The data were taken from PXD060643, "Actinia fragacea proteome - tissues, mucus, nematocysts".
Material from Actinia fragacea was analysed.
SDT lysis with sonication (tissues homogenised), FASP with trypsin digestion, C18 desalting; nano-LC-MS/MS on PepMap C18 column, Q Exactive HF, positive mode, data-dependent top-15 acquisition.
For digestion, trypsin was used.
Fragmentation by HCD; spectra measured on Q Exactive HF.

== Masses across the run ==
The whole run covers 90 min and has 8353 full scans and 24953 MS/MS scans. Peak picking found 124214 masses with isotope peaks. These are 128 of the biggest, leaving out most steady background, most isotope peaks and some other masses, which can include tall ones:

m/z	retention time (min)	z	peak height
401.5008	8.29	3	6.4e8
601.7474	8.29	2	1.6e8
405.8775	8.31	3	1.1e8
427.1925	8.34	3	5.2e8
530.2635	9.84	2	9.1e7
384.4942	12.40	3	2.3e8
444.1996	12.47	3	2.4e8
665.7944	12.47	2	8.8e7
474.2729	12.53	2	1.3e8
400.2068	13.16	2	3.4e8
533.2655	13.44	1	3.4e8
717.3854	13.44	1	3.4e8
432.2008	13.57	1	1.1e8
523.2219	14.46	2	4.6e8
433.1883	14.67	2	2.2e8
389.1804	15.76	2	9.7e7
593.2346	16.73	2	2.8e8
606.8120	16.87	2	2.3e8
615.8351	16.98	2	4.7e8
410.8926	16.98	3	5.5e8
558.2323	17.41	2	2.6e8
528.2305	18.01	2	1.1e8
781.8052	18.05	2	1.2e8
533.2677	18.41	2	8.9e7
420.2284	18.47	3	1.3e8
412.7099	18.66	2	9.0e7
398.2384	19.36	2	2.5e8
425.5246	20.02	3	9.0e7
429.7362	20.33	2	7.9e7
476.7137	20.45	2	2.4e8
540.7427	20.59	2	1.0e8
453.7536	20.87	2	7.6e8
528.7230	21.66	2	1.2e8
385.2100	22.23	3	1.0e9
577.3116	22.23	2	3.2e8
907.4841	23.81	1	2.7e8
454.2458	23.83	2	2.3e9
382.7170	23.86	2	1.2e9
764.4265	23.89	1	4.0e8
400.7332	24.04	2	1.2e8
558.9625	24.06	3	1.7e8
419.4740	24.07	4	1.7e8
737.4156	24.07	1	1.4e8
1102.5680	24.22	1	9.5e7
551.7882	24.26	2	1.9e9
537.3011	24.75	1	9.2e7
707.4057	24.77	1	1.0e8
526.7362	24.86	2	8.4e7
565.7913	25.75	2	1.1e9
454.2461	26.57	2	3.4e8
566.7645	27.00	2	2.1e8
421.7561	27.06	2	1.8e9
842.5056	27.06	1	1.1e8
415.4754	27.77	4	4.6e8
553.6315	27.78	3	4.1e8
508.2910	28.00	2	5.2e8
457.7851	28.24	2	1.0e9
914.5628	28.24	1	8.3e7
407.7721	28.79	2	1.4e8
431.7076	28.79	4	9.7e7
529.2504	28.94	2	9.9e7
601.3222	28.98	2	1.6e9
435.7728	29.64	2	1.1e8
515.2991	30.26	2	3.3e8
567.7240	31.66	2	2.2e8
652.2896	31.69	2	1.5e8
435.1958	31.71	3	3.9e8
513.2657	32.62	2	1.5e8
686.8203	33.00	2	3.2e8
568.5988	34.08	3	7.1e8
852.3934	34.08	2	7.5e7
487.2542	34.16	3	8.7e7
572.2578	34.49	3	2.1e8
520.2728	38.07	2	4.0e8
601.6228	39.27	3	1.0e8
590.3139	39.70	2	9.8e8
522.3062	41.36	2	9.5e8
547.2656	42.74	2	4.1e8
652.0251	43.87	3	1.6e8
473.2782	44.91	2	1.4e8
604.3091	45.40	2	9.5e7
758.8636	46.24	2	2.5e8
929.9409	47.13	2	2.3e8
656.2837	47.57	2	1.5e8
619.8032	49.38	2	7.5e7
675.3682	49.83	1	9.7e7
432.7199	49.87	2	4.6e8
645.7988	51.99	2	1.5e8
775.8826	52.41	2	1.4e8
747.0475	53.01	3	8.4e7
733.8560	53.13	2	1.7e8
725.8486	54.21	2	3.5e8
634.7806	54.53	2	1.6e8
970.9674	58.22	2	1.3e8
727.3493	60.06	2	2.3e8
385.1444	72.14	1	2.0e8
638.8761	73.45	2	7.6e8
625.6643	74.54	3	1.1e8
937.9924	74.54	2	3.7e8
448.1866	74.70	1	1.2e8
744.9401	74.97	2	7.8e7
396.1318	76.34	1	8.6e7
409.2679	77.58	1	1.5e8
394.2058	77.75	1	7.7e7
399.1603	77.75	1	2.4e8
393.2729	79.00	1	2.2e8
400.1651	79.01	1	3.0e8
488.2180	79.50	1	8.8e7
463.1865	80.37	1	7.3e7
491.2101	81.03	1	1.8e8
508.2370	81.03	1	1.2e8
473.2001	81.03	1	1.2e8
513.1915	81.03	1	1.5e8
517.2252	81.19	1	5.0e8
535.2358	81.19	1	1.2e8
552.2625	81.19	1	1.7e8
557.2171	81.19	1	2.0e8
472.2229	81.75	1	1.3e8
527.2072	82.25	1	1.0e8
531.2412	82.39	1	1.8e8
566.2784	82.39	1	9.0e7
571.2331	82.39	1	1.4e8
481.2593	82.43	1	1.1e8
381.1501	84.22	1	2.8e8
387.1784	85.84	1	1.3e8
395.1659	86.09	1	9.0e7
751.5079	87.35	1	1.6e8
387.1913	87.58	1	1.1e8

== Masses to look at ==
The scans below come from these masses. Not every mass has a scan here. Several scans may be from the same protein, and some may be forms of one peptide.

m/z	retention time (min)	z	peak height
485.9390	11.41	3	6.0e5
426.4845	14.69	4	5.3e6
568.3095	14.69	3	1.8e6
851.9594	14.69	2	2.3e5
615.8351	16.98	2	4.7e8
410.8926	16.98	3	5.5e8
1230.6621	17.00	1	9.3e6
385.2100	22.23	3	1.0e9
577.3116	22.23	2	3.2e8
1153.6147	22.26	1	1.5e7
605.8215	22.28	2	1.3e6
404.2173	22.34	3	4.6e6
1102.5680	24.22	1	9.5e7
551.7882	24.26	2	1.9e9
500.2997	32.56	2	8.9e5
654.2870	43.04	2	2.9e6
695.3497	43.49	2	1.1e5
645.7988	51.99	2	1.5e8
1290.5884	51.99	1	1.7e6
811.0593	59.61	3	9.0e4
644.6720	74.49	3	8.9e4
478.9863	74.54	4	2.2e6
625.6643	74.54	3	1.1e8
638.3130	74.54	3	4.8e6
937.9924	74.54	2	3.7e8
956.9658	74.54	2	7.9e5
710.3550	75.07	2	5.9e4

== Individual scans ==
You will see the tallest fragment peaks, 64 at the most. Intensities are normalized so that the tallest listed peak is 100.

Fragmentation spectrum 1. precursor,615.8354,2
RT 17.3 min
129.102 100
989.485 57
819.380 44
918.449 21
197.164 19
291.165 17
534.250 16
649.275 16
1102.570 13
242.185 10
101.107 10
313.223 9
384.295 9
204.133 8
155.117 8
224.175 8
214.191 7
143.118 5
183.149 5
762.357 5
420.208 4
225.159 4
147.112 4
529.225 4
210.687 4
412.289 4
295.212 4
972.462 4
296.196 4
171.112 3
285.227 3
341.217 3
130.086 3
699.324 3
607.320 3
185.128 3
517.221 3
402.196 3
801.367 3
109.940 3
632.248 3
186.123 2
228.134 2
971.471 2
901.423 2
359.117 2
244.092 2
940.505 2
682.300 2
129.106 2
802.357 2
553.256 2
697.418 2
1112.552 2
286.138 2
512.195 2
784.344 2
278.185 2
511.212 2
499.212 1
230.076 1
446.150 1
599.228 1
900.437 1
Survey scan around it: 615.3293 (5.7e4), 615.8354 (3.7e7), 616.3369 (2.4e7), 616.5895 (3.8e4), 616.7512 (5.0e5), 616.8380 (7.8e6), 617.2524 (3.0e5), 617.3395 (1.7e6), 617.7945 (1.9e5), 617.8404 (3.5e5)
Possible identities:
1) KIAVGIDNESGK (secure, 99%)
Interpreted peaks:
129.102: y1-H2O+
989.485: y10+
819.380: y8+
918.449: y9+
291.165: y3+
534.250: y5+
649.275: y6+
1102.570: y11+
242.185: b2+
101.107: a1+
313.223: b3+
384.295: a4+
204.133: y2+
224.175: b2-H2O+
214.191: a2+
143.118: int AV-CO
762.357: y7+
420.208: y4+
225.159: b2-NH3+
147.112: y1+
412.289: b4+
295.212: b3-H2O+
972.462: y10-NH3+
296.196: b3-NH3+
171.112: int AV
285.227: a3+
341.217: int IAVG
130.086: y1-NH3+
607.320: precursor-NH3++
185.128: int IA
517.221: y5-NH3+
402.196: y4-H2O+
801.367: y8-H2O+
632.248: y6-NH3+
186.123: y2-H2O+
228.134: int AVG
971.471: y10-H2O+
901.423: y9-NH3+
359.117: int DNE
244.092: int NE
940.505: b9+
802.357: y8-NH3+
697.418: b7+
286.138: int GID
230.076: int DN
446.150: int DNES
900.437: y9-H2O+

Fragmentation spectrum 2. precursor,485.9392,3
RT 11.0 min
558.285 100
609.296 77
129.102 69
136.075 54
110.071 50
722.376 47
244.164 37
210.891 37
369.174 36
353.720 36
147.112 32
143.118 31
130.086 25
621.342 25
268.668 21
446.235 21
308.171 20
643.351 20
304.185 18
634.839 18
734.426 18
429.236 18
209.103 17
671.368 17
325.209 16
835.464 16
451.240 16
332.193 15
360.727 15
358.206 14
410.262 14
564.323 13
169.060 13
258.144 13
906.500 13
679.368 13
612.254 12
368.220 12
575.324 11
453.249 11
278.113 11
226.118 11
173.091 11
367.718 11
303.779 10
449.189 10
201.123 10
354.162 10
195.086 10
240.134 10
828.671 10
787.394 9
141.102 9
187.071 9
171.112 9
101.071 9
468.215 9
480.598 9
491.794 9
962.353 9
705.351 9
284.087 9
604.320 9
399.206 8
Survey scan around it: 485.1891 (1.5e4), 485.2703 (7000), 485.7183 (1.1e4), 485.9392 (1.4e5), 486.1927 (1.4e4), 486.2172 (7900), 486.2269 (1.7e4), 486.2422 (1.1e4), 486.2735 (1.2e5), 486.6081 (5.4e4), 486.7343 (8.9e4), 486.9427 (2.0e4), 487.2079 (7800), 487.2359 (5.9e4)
Possible identities:
1) VAHGK(cam)ALLYNGQK (favoured, 70%)
2) another sequence or form (outside chance, 30%)
Interpreted peaks:
609.296: y5+
129.102: y1-H2O+
136.075: imm Y
110.071: imm H
722.376: y6+
147.112: y1+
143.118: a2+
130.086: y1-NH3+
621.342: b6+
446.235: y4+
308.171: b3+
643.351: y11++
634.839: y11-NH3++
734.426: b7+
429.236: y11+++
209.103: int AH
835.464: y7+
451.240: int AHGK(cam)
332.193: y3+
258.144: y2-NH3+
906.500: y8+
278.113: int YN
367.718: b7++
195.086: int HG
171.112: b2+
101.071: imm Q
705.351: y6-NH3+
604.320: b6-NH3+

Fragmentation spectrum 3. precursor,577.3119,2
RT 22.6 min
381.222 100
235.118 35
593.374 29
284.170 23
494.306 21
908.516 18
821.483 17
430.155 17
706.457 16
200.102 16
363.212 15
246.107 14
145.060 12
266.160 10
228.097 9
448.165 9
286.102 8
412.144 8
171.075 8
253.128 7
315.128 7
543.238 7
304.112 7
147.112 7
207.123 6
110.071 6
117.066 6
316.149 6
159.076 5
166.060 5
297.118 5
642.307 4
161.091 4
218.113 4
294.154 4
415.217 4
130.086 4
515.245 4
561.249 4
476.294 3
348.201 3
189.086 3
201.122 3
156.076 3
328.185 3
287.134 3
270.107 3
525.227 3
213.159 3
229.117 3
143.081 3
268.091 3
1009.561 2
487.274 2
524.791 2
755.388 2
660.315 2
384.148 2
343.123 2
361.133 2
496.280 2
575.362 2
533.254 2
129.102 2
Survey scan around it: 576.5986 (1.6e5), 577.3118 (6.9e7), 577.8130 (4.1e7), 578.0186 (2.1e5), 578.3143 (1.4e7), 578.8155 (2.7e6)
Possible identities:
1) SGTSDIVLPHK (secure, 99%)
Interpreted peaks:
381.222: y3+
235.118: int PH
593.374: y5+
284.170: y2+
494.306: y4+
908.516: y8+
821.483: y7+
430.155: b5-H2O+
706.457: y6+
363.212: y3-H2O+
246.107: b3+
145.060: b2+
266.160: y2-H2O+
228.097: b3-H2O+
448.165: b5+
286.102: int TSD-H2O
171.075: int TS-H2O
315.128: b4-H2O+
543.238: b6-H2O+
304.112: int TSD
147.112: y1+
207.123: int PH-CO
110.071: imm H
117.066: a2+
316.149: int SDI
159.076: int GT
642.307: b7-H2O+
161.091: int TS-CO
218.113: a3+
415.217: int SDIV
130.086: y1-NH3+
561.249: b6+
476.294: y4-H2O+
348.201: int LPH
189.086: int TS
201.122: int DI-CO
328.185: int DIV
213.159: int IV
229.117: int DI
1009.561: y9+
524.791: y10-H2O++
755.388: b8-H2O+
660.315: b7+
361.133: int GTSD
496.280: y9-H2O++
533.254: a6+
129.102: y1-H2O+

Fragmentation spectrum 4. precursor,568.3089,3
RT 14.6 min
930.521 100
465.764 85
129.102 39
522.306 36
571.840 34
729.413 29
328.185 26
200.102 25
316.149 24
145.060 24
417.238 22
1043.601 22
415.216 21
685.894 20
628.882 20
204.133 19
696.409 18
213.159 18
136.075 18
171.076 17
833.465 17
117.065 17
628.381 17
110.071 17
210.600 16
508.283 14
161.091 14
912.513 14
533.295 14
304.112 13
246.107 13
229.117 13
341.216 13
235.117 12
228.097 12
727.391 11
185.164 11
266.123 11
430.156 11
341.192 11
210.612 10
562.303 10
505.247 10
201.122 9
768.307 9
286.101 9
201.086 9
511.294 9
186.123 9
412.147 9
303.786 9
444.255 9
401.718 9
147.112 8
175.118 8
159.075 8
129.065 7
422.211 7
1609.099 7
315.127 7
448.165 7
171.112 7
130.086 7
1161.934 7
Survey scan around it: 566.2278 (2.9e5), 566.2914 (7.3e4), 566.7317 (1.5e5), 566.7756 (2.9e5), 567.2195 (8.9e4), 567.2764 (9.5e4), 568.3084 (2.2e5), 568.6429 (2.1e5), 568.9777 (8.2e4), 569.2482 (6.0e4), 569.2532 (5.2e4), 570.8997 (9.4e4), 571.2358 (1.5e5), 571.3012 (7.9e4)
Relative to scan 3, the neutral mass is about 549.30 Da heavier. The peaks in common include scan 3's b2+, b3+, b5+ and y1+. Moved by the same mass: scan 3's y2+ to 833.465 (y7+ here), y3+ to 930.521 (y8+ here), y4+ to 1043.601 (y9+ here).
Possible identities:
1) SGTSDIVLPHK(cam)VAHGK (probable, 90%)
Interpreted peaks:
930.521: y8+
465.764: y8++
129.102: y1-H2O+
522.306: y9++
571.840: y10++
729.413: y13++
328.185: int DIV
316.149: int SDI
145.060: b2+
417.238: y7++
1043.601: y9+
415.216: int SDIV
685.894: y12++
628.882: y11++ isotope
204.133: y2+
696.409: y6+
213.159: int IV
833.465: y7+
117.065: a2+
628.381: y11++
110.071: imm H
304.112: int TSD
246.107: b3+
229.117: int DI
235.117: int PH
228.097: b3-H2O+
727.391: int PHK(cam)VAH
185.164: int IV-CO
266.123: int AHG
430.156: b5-H2O+
341.192: y3+
562.303: precursor-H2O+++
201.122: int DI-CO
286.101: int TSD-H2O
511.294: y5+
186.123: y2-H2O+
147.112: y1+
159.075: int GT
315.127: b4-H2O+
448.165: b5+
171.112: int VA
130.086: y1-NH3+

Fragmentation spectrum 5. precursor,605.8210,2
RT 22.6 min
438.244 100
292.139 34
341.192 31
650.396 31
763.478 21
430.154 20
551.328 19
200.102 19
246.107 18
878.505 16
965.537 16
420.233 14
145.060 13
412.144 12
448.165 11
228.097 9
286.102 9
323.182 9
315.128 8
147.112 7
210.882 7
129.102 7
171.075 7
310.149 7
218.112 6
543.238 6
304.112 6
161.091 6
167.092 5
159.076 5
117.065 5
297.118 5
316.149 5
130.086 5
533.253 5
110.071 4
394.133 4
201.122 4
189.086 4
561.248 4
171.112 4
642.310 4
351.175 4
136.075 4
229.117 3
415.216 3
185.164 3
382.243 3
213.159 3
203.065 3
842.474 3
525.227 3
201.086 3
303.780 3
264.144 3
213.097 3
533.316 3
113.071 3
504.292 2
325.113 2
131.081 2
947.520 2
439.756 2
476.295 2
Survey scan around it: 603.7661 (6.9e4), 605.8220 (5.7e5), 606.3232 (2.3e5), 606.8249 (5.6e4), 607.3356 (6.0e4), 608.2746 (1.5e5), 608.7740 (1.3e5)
Compared with scan 3, the neutral mass is about 57.02 Da heavier. Shared peaks include that scan's b2+, b3+, b5+, b6+ and y1+. Moved by the same mass: scan 3's y2+ to 341.192, y3+ to 438.244, y4+ to 551.328, y5+ to 650.396, y6+ to 763.478.
Possible identities:
1) SGTSDIVLPH(cam)K (probable, 90%)
Interpreted peaks:
438.244: y3+
292.139: int PH(cam)
341.192: y2+
650.396: y5+
763.478: y6+
430.154: b5-H2O+
551.328: y4+
246.107: b3+
878.505: y7+
965.537: y8+
420.233: y3-H2O+
145.060: b2+
448.165: b5+
228.097: b3-H2O+
286.102: int TSD-H2O
323.182: y2-H2O+
315.128: b4-H2O+
147.112: y1+
129.102: y1-H2O+
171.075: int TS-H2O
218.112: a3+
543.238: b6-H2O+
304.112: int TSD
161.091: int TS-CO
159.076: int GT
117.065: a2+
316.149: int SDI
130.086: y1-NH3+
533.253: a6+
110.071: imm H
201.122: int DI-CO
189.086: int TS
561.248: b6+
642.310: b7-H2O+
229.117: int DI
415.216: int SDIV
185.164: int IV-CO
382.243: y6++
213.159: int IV
203.065: int SD
264.144: int PH(cam)-CO
533.316: y4-H2O+
504.292: int VLPH(cam)
131.081: int GT-CO
947.520: y8-H2O+
439.756: y7++

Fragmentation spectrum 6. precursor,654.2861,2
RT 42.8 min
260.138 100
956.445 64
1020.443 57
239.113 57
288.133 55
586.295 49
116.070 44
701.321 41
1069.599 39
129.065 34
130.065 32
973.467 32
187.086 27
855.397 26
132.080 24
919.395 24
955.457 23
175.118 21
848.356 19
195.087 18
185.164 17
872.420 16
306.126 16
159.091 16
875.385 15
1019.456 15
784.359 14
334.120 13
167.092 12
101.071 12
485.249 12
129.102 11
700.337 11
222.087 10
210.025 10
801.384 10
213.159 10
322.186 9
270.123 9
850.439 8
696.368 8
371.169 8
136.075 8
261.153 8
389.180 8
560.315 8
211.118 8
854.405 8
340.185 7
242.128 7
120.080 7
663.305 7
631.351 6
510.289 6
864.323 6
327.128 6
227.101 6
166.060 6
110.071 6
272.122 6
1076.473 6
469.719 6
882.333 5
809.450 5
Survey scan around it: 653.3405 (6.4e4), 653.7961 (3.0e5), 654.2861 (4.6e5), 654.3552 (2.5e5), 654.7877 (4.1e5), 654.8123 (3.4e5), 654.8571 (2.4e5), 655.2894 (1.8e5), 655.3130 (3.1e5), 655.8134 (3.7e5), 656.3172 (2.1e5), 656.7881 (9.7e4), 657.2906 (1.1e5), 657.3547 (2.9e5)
Possible identities:
1) TWTAM(ox)N(deam)TYFR (secure, 99%)
Interpreted peaks:
260.138: a2+
956.445: y8-CH4SO+
1020.443: y8+
288.133: b2+
586.295: y4+
701.321: y5+
855.397: y7-CH4SO+
919.395: y7+
175.118: y1+
848.356: y6+
159.091: imm W
784.359: y6-CH4SO+
485.249: y3+
322.186: y2+
270.123: b2-H2O+
371.169: b3-H2O+
136.075: imm Y
389.180: b3+
120.080: imm F

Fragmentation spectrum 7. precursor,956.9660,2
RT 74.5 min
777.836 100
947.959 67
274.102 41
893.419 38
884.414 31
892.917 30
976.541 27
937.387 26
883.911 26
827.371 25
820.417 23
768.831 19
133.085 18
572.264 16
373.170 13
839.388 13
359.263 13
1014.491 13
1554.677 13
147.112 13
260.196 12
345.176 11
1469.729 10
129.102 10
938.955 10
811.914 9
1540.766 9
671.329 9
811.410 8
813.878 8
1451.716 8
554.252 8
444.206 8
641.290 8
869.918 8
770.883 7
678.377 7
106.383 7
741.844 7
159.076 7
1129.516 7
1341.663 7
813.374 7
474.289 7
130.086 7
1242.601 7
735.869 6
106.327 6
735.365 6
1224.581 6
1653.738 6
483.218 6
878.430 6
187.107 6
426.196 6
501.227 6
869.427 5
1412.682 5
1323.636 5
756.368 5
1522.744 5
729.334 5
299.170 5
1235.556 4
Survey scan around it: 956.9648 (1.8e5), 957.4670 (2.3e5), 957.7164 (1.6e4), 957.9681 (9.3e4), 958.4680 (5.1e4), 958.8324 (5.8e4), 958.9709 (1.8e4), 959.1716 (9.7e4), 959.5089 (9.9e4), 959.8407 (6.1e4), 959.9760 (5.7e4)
Possible identities:
1) SADVAGAVIDGAGLGFDVLK plus a calcium ion in place of two protons (+37.947 Da), site not determined (probable, 90%)
Interpreted peaks:
947.959: precursor-H2O++
274.102: b3+
976.541: y10+
937.387: b10+
820.417: y17++
572.264: b7+
373.170: b4+
359.263: y3+
1554.677: b17+
147.112: y1+
260.196: y2+
345.176: a4+
1469.729: y15+
129.102: y1-H2O+
811.914: y17-H2O++ isotope
1540.766: y16+
671.329: b8+
811.410: y17-H2O++
1451.716: y15-H2O+
554.252: b7-H2O+
444.206: b5+
770.883: y16++
678.377: y6+
159.076: b2+
1129.516: y11+
1341.663: y13+
474.289: y4+
130.086: y1-NH3+
1242.601: y12+
735.869: y15++ isotope
735.365: y15++
1224.581: y12-H2O+
1653.738: b18+
483.218: b6-H2O+
426.196: b5-H2O+
501.227: b6+
1522.744: y16-H2O+
299.170: int VAGA
1235.556: b14+

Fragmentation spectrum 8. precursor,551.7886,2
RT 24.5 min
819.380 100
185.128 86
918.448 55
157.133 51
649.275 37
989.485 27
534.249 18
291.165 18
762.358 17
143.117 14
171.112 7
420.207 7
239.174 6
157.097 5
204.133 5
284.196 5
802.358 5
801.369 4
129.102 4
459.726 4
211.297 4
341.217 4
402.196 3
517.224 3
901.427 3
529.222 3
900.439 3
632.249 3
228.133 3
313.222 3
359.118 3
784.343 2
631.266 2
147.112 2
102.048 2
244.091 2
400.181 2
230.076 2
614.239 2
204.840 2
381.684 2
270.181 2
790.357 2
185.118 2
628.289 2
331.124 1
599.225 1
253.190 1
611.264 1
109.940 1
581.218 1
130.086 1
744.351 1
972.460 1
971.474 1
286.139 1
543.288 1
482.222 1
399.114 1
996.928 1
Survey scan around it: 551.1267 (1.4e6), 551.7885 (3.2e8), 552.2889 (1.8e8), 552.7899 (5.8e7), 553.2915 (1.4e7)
Compared with scan 1, this peptide measures about 128.09 Da lighter. The peaks in common include scan 1's y3+, y4+, y5+, y6+, y7+, y8+, y9+ and y10+. Moved by the same mass: scan 1's b3+ to 185.128 (b2+ here), b4+ to 284.196 (b3+ here).
Possible identities:
1) IAVGIDNESGK (secure, 99%)
Interpreted peaks:
819.380: y8+
185.128: b2+
918.448: y9+
157.133: a2+
649.275: y6+
989.485: y10+
534.249: y5+
291.165: y3+
762.358: y7+
143.117: int AV-CO
171.112: int AV
420.207: y4+
157.097: int VG
204.133: y2+
284.196: b3+
802.358: y8-NH3+
801.369: y8-H2O+
129.102: y1-H2O+
459.726: y9++
341.217: b4+
402.196: y4-H2O+
517.224: y5-NH3+
901.427: y9-NH3+
900.439: y9-H2O+
632.249: y6-NH3+
228.133: int AVG
313.222: a4+
359.118: int DNE
631.266: y6-H2O+
147.112: y1+
244.091: int NE
400.181: int GIDN
230.076: int DN
381.684: y7++
270.181: int VGI
331.124: int NES
130.086: y1-NH3+
744.351: y7-H2O+
972.460: y10-NH3+
971.474: y10-H2O+
286.139: int GID

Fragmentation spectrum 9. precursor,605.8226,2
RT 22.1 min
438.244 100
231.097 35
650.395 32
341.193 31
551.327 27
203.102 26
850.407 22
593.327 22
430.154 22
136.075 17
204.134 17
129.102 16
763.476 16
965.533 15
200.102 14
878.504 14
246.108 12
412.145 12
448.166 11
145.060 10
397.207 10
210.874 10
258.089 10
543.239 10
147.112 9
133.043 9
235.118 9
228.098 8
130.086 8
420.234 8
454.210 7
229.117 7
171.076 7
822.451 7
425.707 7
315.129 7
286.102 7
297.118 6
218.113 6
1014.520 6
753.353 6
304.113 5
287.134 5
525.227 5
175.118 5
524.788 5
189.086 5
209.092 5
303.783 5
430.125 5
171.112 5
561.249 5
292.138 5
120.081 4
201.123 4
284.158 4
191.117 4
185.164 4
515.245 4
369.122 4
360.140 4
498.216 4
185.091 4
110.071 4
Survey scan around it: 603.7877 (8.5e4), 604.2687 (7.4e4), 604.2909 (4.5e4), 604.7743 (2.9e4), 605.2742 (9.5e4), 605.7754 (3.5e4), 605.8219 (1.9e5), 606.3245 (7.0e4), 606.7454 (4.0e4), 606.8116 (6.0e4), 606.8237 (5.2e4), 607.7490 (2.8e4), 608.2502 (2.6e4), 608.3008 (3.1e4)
Same precursor as scan 5. Shared peaks include that scan's y1+, y2+, y3+, y4+, y5+, y6+, y7+ and y8+.
Possible identities:
1) SGTSDIVLPH(cam)K (favoured, 75%)
2) another sequence or form (outside chance, 25%)
Interpreted peaks:
438.244: y3+
650.395: y5+
341.193: y2+
551.327: y4+
430.154: b5-H2O+
129.102: y1-H2O+
763.476: y6+
965.533: y8+
878.504: y7+
246.108: b3+
448.166: b5+
145.060: b2+
543.239: b6-H2O+
147.112: y1+
228.098: b3-H2O+
130.086: y1-NH3+
420.234: y3-H2O+
229.117: int DI
171.076: int TS-H2O
315.129: b4-H2O+
286.102: int TSD-H2O
218.113: a3+
304.113: int TSD
524.788: y9-H2O++
189.086: int TS
561.249: b6+
292.138: int PH(cam)
201.123: int DI-CO
110.071: imm H

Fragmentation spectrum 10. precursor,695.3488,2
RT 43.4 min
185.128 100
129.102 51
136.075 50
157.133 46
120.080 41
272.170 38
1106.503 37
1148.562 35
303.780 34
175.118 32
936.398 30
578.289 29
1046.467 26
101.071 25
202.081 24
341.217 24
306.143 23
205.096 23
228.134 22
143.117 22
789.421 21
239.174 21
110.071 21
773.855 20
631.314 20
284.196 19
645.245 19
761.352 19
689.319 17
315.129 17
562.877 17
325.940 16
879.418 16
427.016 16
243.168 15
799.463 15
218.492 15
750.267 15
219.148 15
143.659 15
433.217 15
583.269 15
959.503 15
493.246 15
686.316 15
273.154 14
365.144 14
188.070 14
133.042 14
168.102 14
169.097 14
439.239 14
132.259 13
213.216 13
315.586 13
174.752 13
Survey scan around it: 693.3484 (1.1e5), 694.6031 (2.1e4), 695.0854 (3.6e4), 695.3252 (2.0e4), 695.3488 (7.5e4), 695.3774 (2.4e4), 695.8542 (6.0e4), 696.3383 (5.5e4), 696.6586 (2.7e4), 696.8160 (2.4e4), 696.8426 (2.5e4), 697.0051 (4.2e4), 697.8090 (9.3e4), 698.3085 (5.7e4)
Relative to scan 8, this peptide measures about 287.12 Da heavier. Shared peaks include scan 8's b2+, b3+ and b4+. Moved by the same mass: that scan's y3+ to 578.289 (y5+ here), y6+ to 936.398 (y8+ here), y8+ to 1106.503 (y10+ here).
Possible identities:
1) IAVGIDNESGKTW (secure, 99%)
Interpreted peaks:
185.128: b2+
157.133: a2+
1106.503: y10+
936.398: y8+
578.289: y5+
341.217: b4+
306.143: y2+
205.096: y1+
228.134: int AVG
284.196: b3+
689.319: y6-H2O+
273.154: int SGK

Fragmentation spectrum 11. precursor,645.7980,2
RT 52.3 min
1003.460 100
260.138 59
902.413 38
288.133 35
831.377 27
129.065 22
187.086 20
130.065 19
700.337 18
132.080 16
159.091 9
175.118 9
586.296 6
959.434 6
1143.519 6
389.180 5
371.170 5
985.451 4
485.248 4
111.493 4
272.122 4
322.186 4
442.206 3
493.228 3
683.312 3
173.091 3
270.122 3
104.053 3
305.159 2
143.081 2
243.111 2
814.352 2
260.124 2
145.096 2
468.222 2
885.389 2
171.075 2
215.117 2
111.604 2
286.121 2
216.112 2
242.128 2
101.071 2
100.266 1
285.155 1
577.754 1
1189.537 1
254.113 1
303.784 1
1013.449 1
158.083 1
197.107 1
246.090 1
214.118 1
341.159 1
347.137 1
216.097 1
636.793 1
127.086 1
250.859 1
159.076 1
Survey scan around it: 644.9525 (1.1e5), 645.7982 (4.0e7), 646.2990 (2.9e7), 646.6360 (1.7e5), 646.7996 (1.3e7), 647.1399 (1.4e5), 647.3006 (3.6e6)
Compared with scan 6, the neutral mass is about 16.98 Da lighter. The peaks in common include that scan's b2+, b3+, y1+, y2+, y3+ and y4+. Shifted by that mass: scan 6's y6+ to 831.377, y7+ to 902.413, y8+ to 1003.460.
Possible identities:
1) TWTAMNTYFR (secure, 99%)
Interpreted peaks:
1003.460: y8+
260.138: a2+
902.413: y7+
288.133: b2+
831.377: y6+
700.337: y5+
159.091: imm W
175.118: y1+
586.296: y4+
389.180: b3+
371.170: b3-H2O+
985.451: y8-H2O+
485.248: y3+
322.186: y2+
442.206: b4-H2O+
493.228: y8-H2O++
683.312: y5-NH3+
173.091: int TA
270.122: b2-H2O+
104.053: imm M
305.159: y2-NH3+
814.352: y6-NH3+
145.096: int TA-CO
468.222: y3-NH3+
885.389: y7-NH3+
1189.537: y9+
246.090: int MN
347.137: int MNT
216.097: int NT
636.793: precursor-H2O++

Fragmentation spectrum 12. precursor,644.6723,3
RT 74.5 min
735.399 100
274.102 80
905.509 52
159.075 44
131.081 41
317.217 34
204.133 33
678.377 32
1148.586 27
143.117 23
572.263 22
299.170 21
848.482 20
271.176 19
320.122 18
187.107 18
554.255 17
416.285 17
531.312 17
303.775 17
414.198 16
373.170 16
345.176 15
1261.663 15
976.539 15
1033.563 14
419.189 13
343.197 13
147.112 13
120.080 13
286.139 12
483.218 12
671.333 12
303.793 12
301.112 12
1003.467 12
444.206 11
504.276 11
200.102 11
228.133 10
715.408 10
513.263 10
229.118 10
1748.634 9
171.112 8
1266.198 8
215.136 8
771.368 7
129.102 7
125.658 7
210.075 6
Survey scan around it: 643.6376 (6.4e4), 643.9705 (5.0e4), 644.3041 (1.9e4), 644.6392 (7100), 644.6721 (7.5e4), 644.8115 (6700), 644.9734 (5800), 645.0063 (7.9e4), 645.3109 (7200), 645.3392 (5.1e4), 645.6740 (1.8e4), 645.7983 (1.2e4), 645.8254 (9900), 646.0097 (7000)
Possible identities: no peptide assigned

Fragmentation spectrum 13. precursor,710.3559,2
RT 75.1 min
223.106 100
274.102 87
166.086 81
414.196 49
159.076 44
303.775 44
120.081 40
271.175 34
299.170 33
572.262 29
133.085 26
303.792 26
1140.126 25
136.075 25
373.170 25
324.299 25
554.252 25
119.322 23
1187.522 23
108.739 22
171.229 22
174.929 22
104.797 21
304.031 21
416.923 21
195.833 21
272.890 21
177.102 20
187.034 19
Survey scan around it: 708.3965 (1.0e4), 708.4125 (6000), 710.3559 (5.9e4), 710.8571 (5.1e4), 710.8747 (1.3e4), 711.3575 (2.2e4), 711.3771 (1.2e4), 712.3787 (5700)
Against scan 7, the neutral mass is about 493.22 Da lighter. Shared peaks include scan 7's b2+, b3+, b4+ and b7+.
Possible identities:
1) SADVAGAVIDGAGLGF (probable, 90%)
Interpreted peaks:
223.106: y2+
274.102: b3+
166.086: y1+
159.076: b2+
120.081: imm F
299.170: int VAGA
572.262: b7+
373.170: b4+
554.252: b7-H2O+

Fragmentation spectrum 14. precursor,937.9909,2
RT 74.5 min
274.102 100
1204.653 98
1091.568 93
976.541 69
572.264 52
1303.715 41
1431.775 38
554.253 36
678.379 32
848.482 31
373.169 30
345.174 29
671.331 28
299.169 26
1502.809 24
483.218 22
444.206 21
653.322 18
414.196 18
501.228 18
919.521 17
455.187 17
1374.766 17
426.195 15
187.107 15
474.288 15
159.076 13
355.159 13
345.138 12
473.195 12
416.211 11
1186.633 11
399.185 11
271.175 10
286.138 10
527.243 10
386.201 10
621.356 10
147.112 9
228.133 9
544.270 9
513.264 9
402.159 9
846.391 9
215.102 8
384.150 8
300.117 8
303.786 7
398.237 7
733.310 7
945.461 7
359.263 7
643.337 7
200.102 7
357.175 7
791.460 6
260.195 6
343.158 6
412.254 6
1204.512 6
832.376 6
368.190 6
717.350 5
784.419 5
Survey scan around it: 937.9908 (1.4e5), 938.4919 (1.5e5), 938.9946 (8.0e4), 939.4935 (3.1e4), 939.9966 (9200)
Relative to scan 7, this peptide measures about 37.95 Da lighter. Shared peaks include scan 7's b7+, b8+, y1+, y2+, y3+, y4+, y6+ and y10+. Shifted by that mass: that scan's y11+ to 1091.568, y12+ to 1204.653, y13+ to 1303.715, y15+ to 1431.775, y16+ to 1502.809.
Possible identities:
1) SADVAGAVIDGAGLGFDVLK (secure, 99%)
Interpreted peaks:
274.102: b3+
1204.653: y12+
1091.568: y11+
976.541: y10+
572.264: b7+
1303.715: y13+
1431.775: y15+
554.253: b7-H2O+
678.379: y6+
848.482: y8+
373.169: b4+
345.174: a4+
671.331: b8+
299.169: int VAGA
1502.809: y16+
483.218: b6-H2O+
444.206: b5+
653.322: b8-H2O+
501.228: b6+
919.521: y9+
1374.766: y14+
426.195: b5-H2O+
187.107: int DV-CO
474.288: y4+
159.076: b2+
355.159: b4-H2O+
416.211: a5+
1186.633: y12-H2O+
286.138: int ADV
621.356: y5+
147.112: y1+
228.133: int VAG
544.270: a7+
215.102: int DV
359.263: y3+
643.337: a8+
200.102: int AGA
357.175: int ADVA
791.460: y7+
260.195: y2+
343.158: int DVAG
784.419: b9+

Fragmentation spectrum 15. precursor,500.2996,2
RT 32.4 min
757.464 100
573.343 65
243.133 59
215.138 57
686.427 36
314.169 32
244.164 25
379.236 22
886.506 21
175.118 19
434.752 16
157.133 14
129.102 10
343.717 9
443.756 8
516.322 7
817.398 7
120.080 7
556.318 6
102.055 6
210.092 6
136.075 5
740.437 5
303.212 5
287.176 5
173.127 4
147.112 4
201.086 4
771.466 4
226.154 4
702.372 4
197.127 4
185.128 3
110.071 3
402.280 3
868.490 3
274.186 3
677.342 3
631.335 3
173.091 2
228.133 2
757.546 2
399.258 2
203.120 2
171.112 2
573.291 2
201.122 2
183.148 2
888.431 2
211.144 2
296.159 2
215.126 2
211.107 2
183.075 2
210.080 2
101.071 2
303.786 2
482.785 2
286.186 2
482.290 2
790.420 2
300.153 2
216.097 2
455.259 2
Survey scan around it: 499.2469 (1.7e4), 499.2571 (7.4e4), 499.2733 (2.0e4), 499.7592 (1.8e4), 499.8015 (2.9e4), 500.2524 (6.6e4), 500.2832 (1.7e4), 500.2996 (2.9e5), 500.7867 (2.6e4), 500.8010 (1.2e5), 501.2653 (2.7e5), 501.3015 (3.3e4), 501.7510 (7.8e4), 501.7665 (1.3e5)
Possible identities:
1) LEALGNVKR (secure, 99%)
Interpreted peaks:
757.464: y7+
573.343: y5+
243.133: b2+
215.138: a2+
686.427: y6+
314.169: b3+
379.236: y7++
886.506: y8+
175.118: y1+
434.752: y8-H2O++
157.133: int AL-CO
343.717: y6++
443.756: y8++
516.322: y4+
556.318: y5-NH3+
102.055: imm E
740.437: y7-NH3+
303.212: y2+
287.176: y5++
201.086: int EA
185.128: int AL
402.280: y3+
868.490: y8-H2O+
173.091: int EA-CO
171.112: int LG
296.159: b3-H2O+
183.075: int EA-H2O
286.186: y2-NH3+

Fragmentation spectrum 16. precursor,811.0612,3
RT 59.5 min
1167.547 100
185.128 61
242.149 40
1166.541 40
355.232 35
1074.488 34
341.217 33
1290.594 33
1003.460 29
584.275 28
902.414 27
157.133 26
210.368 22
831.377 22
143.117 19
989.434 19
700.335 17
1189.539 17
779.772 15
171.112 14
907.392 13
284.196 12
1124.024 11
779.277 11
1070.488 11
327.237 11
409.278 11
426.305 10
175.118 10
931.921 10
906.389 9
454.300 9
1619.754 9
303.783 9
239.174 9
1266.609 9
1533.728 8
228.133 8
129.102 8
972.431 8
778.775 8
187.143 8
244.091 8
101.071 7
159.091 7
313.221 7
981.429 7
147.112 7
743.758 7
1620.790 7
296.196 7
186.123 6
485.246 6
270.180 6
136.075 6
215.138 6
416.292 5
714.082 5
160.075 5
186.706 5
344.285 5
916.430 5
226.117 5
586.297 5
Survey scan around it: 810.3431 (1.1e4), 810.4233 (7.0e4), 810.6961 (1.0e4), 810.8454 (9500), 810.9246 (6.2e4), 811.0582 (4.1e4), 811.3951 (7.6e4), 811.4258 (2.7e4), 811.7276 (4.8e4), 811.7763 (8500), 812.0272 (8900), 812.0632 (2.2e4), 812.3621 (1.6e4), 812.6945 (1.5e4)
Relative to scan 10, the neutral mass is about 1041.48 Da heavier. The peaks in common include scan 10's b2+, b3+ and b4+. Moved by the same mass: scan 10's y5+ to 1619.754 (y13+ here).
Possible identities:
1) IAVGIDNESGK(cam)TWTAMNTYFR (favoured, 70%)
2) another sequence or form (outside chance, 30%)
Interpreted peaks:
185.128: b2+
1074.488: y18++
341.217: b4+
1290.594: y10+
1003.460: y8+
902.414: y7+
157.133: a2+
831.377: y6+
143.117: int AV-CO
989.434: y16++
700.335: y5+
1189.539: y9+
171.112: int AV
284.196: b3+
1124.024: y19++
426.305: a5+
175.118: y1+
931.921: y15++
454.300: b5+
1619.754: y13+
228.133: int AVG
244.091: int NE
159.091: imm W
313.221: a4+
485.246: y3+
270.180: int VGI
136.075: imm Y
586.297: y4+

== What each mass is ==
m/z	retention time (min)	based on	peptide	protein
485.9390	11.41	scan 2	VAHGK(cam)ALLYNGQK (uncertain)	DELTA-actitoxin-Afr1a (B9W5G6), if the peptide is right
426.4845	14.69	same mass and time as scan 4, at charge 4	SGTSDIVLPHK(cam)VAHGK	DELTA-actitoxin-Afr1a (B9W5G6)
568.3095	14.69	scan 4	SGTSDIVLPHK(cam)VAHGK	DELTA-actitoxin-Afr1a (B9W5G6)
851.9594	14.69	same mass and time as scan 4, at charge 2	SGTSDIVLPHK(cam)VAHGK	DELTA-actitoxin-Afr1a (B9W5G6)
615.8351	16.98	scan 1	KIAVGIDNESGK	DELTA-actitoxin-Afr1a (B9W5G6)
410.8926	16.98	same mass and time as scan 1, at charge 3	KIAVGIDNESGK	DELTA-actitoxin-Afr1a (B9W5G6)
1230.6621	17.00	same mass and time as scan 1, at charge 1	KIAVGIDNESGK	DELTA-actitoxin-Afr1a (B9W5G6)
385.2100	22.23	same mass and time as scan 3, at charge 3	SGTSDIVLPHK	DELTA-actitoxin-Afr1a (B9W5G6)
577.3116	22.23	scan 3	SGTSDIVLPHK	DELTA-actitoxin-Afr1a (B9W5G6)
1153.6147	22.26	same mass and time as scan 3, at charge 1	SGTSDIVLPHK	DELTA-actitoxin-Afr1a (B9W5G6)
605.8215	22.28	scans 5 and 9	SGTSDIVLPH(cam)K	DELTA-actitoxin-Afr1a (B9W5G6)
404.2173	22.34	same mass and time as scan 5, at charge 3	SGTSDIVLPH(cam)K	DELTA-actitoxin-Afr1a (B9W5G6)
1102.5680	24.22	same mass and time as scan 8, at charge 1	IAVGIDNESGK	DELTA-actitoxin-Afr1a (B9W5G6)
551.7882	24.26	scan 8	IAVGIDNESGK	DELTA-actitoxin-Afr1a (B9W5G6)
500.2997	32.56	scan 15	LEALGNVKR	DELTA-actitoxin-Afr1a (B9W5G6)
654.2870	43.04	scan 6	TWTAM(ox)N(deam)TYFR	DELTA-actitoxin-Afr1a (B9W5G6)
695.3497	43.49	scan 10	IAVGIDNESGKTW	DELTA-actitoxin-Afr1a (B9W5G6)
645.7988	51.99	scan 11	TWTAMNTYFR	DELTA-actitoxin-Afr1a (B9W5G6)
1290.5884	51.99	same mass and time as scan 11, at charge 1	TWTAMNTYFR	DELTA-actitoxin-Afr1a (B9W5G6)
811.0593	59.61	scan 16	IAVGIDNESGK(cam)TWTAMNTYFR (uncertain)	DELTA-actitoxin-Afr1a (B9W5G6), if the peptide is right
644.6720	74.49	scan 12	unassigned	-
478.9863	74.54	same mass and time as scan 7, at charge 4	SADVAGAVIDGAGLGFDVLK with a calcium ion in place of two protons (+37.947 Da); the site is not settled	DELTA-actitoxin-Afr1a (B9W5G6)
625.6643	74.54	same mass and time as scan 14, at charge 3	SADVAGAVIDGAGLGFDVLK	DELTA-actitoxin-Afr1a (B9W5G6)
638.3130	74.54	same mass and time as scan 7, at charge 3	SADVAGAVIDGAGLGFDVLK with a calcium ion in place of two protons (+37.947 Da); the site is not settled	DELTA-actitoxin-Afr1a (B9W5G6)
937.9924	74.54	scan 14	SADVAGAVIDGAGLGFDVLK	DELTA-actitoxin-Afr1a (B9W5G6)
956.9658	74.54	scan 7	SADVAGAVIDGAGLGFDVLK with a calcium ion in place of two protons (+37.947 Da) (unlocalised)	DELTA-actitoxin-Afr1a (B9W5G6)
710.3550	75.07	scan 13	SADVAGAVIDGAGLGF	DELTA-actitoxin-Afr1a (B9W5G6)

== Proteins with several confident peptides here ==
- Scans 1, 3, 4, 5, 6, 7, 8, 10, 11, 13, 14 and 15: 9 peptides of DELTA-actitoxin-Afr1a (B9W5G6, Actinia fragacea). These scans cover residues 1-20 and 23-69 of its 179 residues. Scans 2, 9 and 16 may belong here too.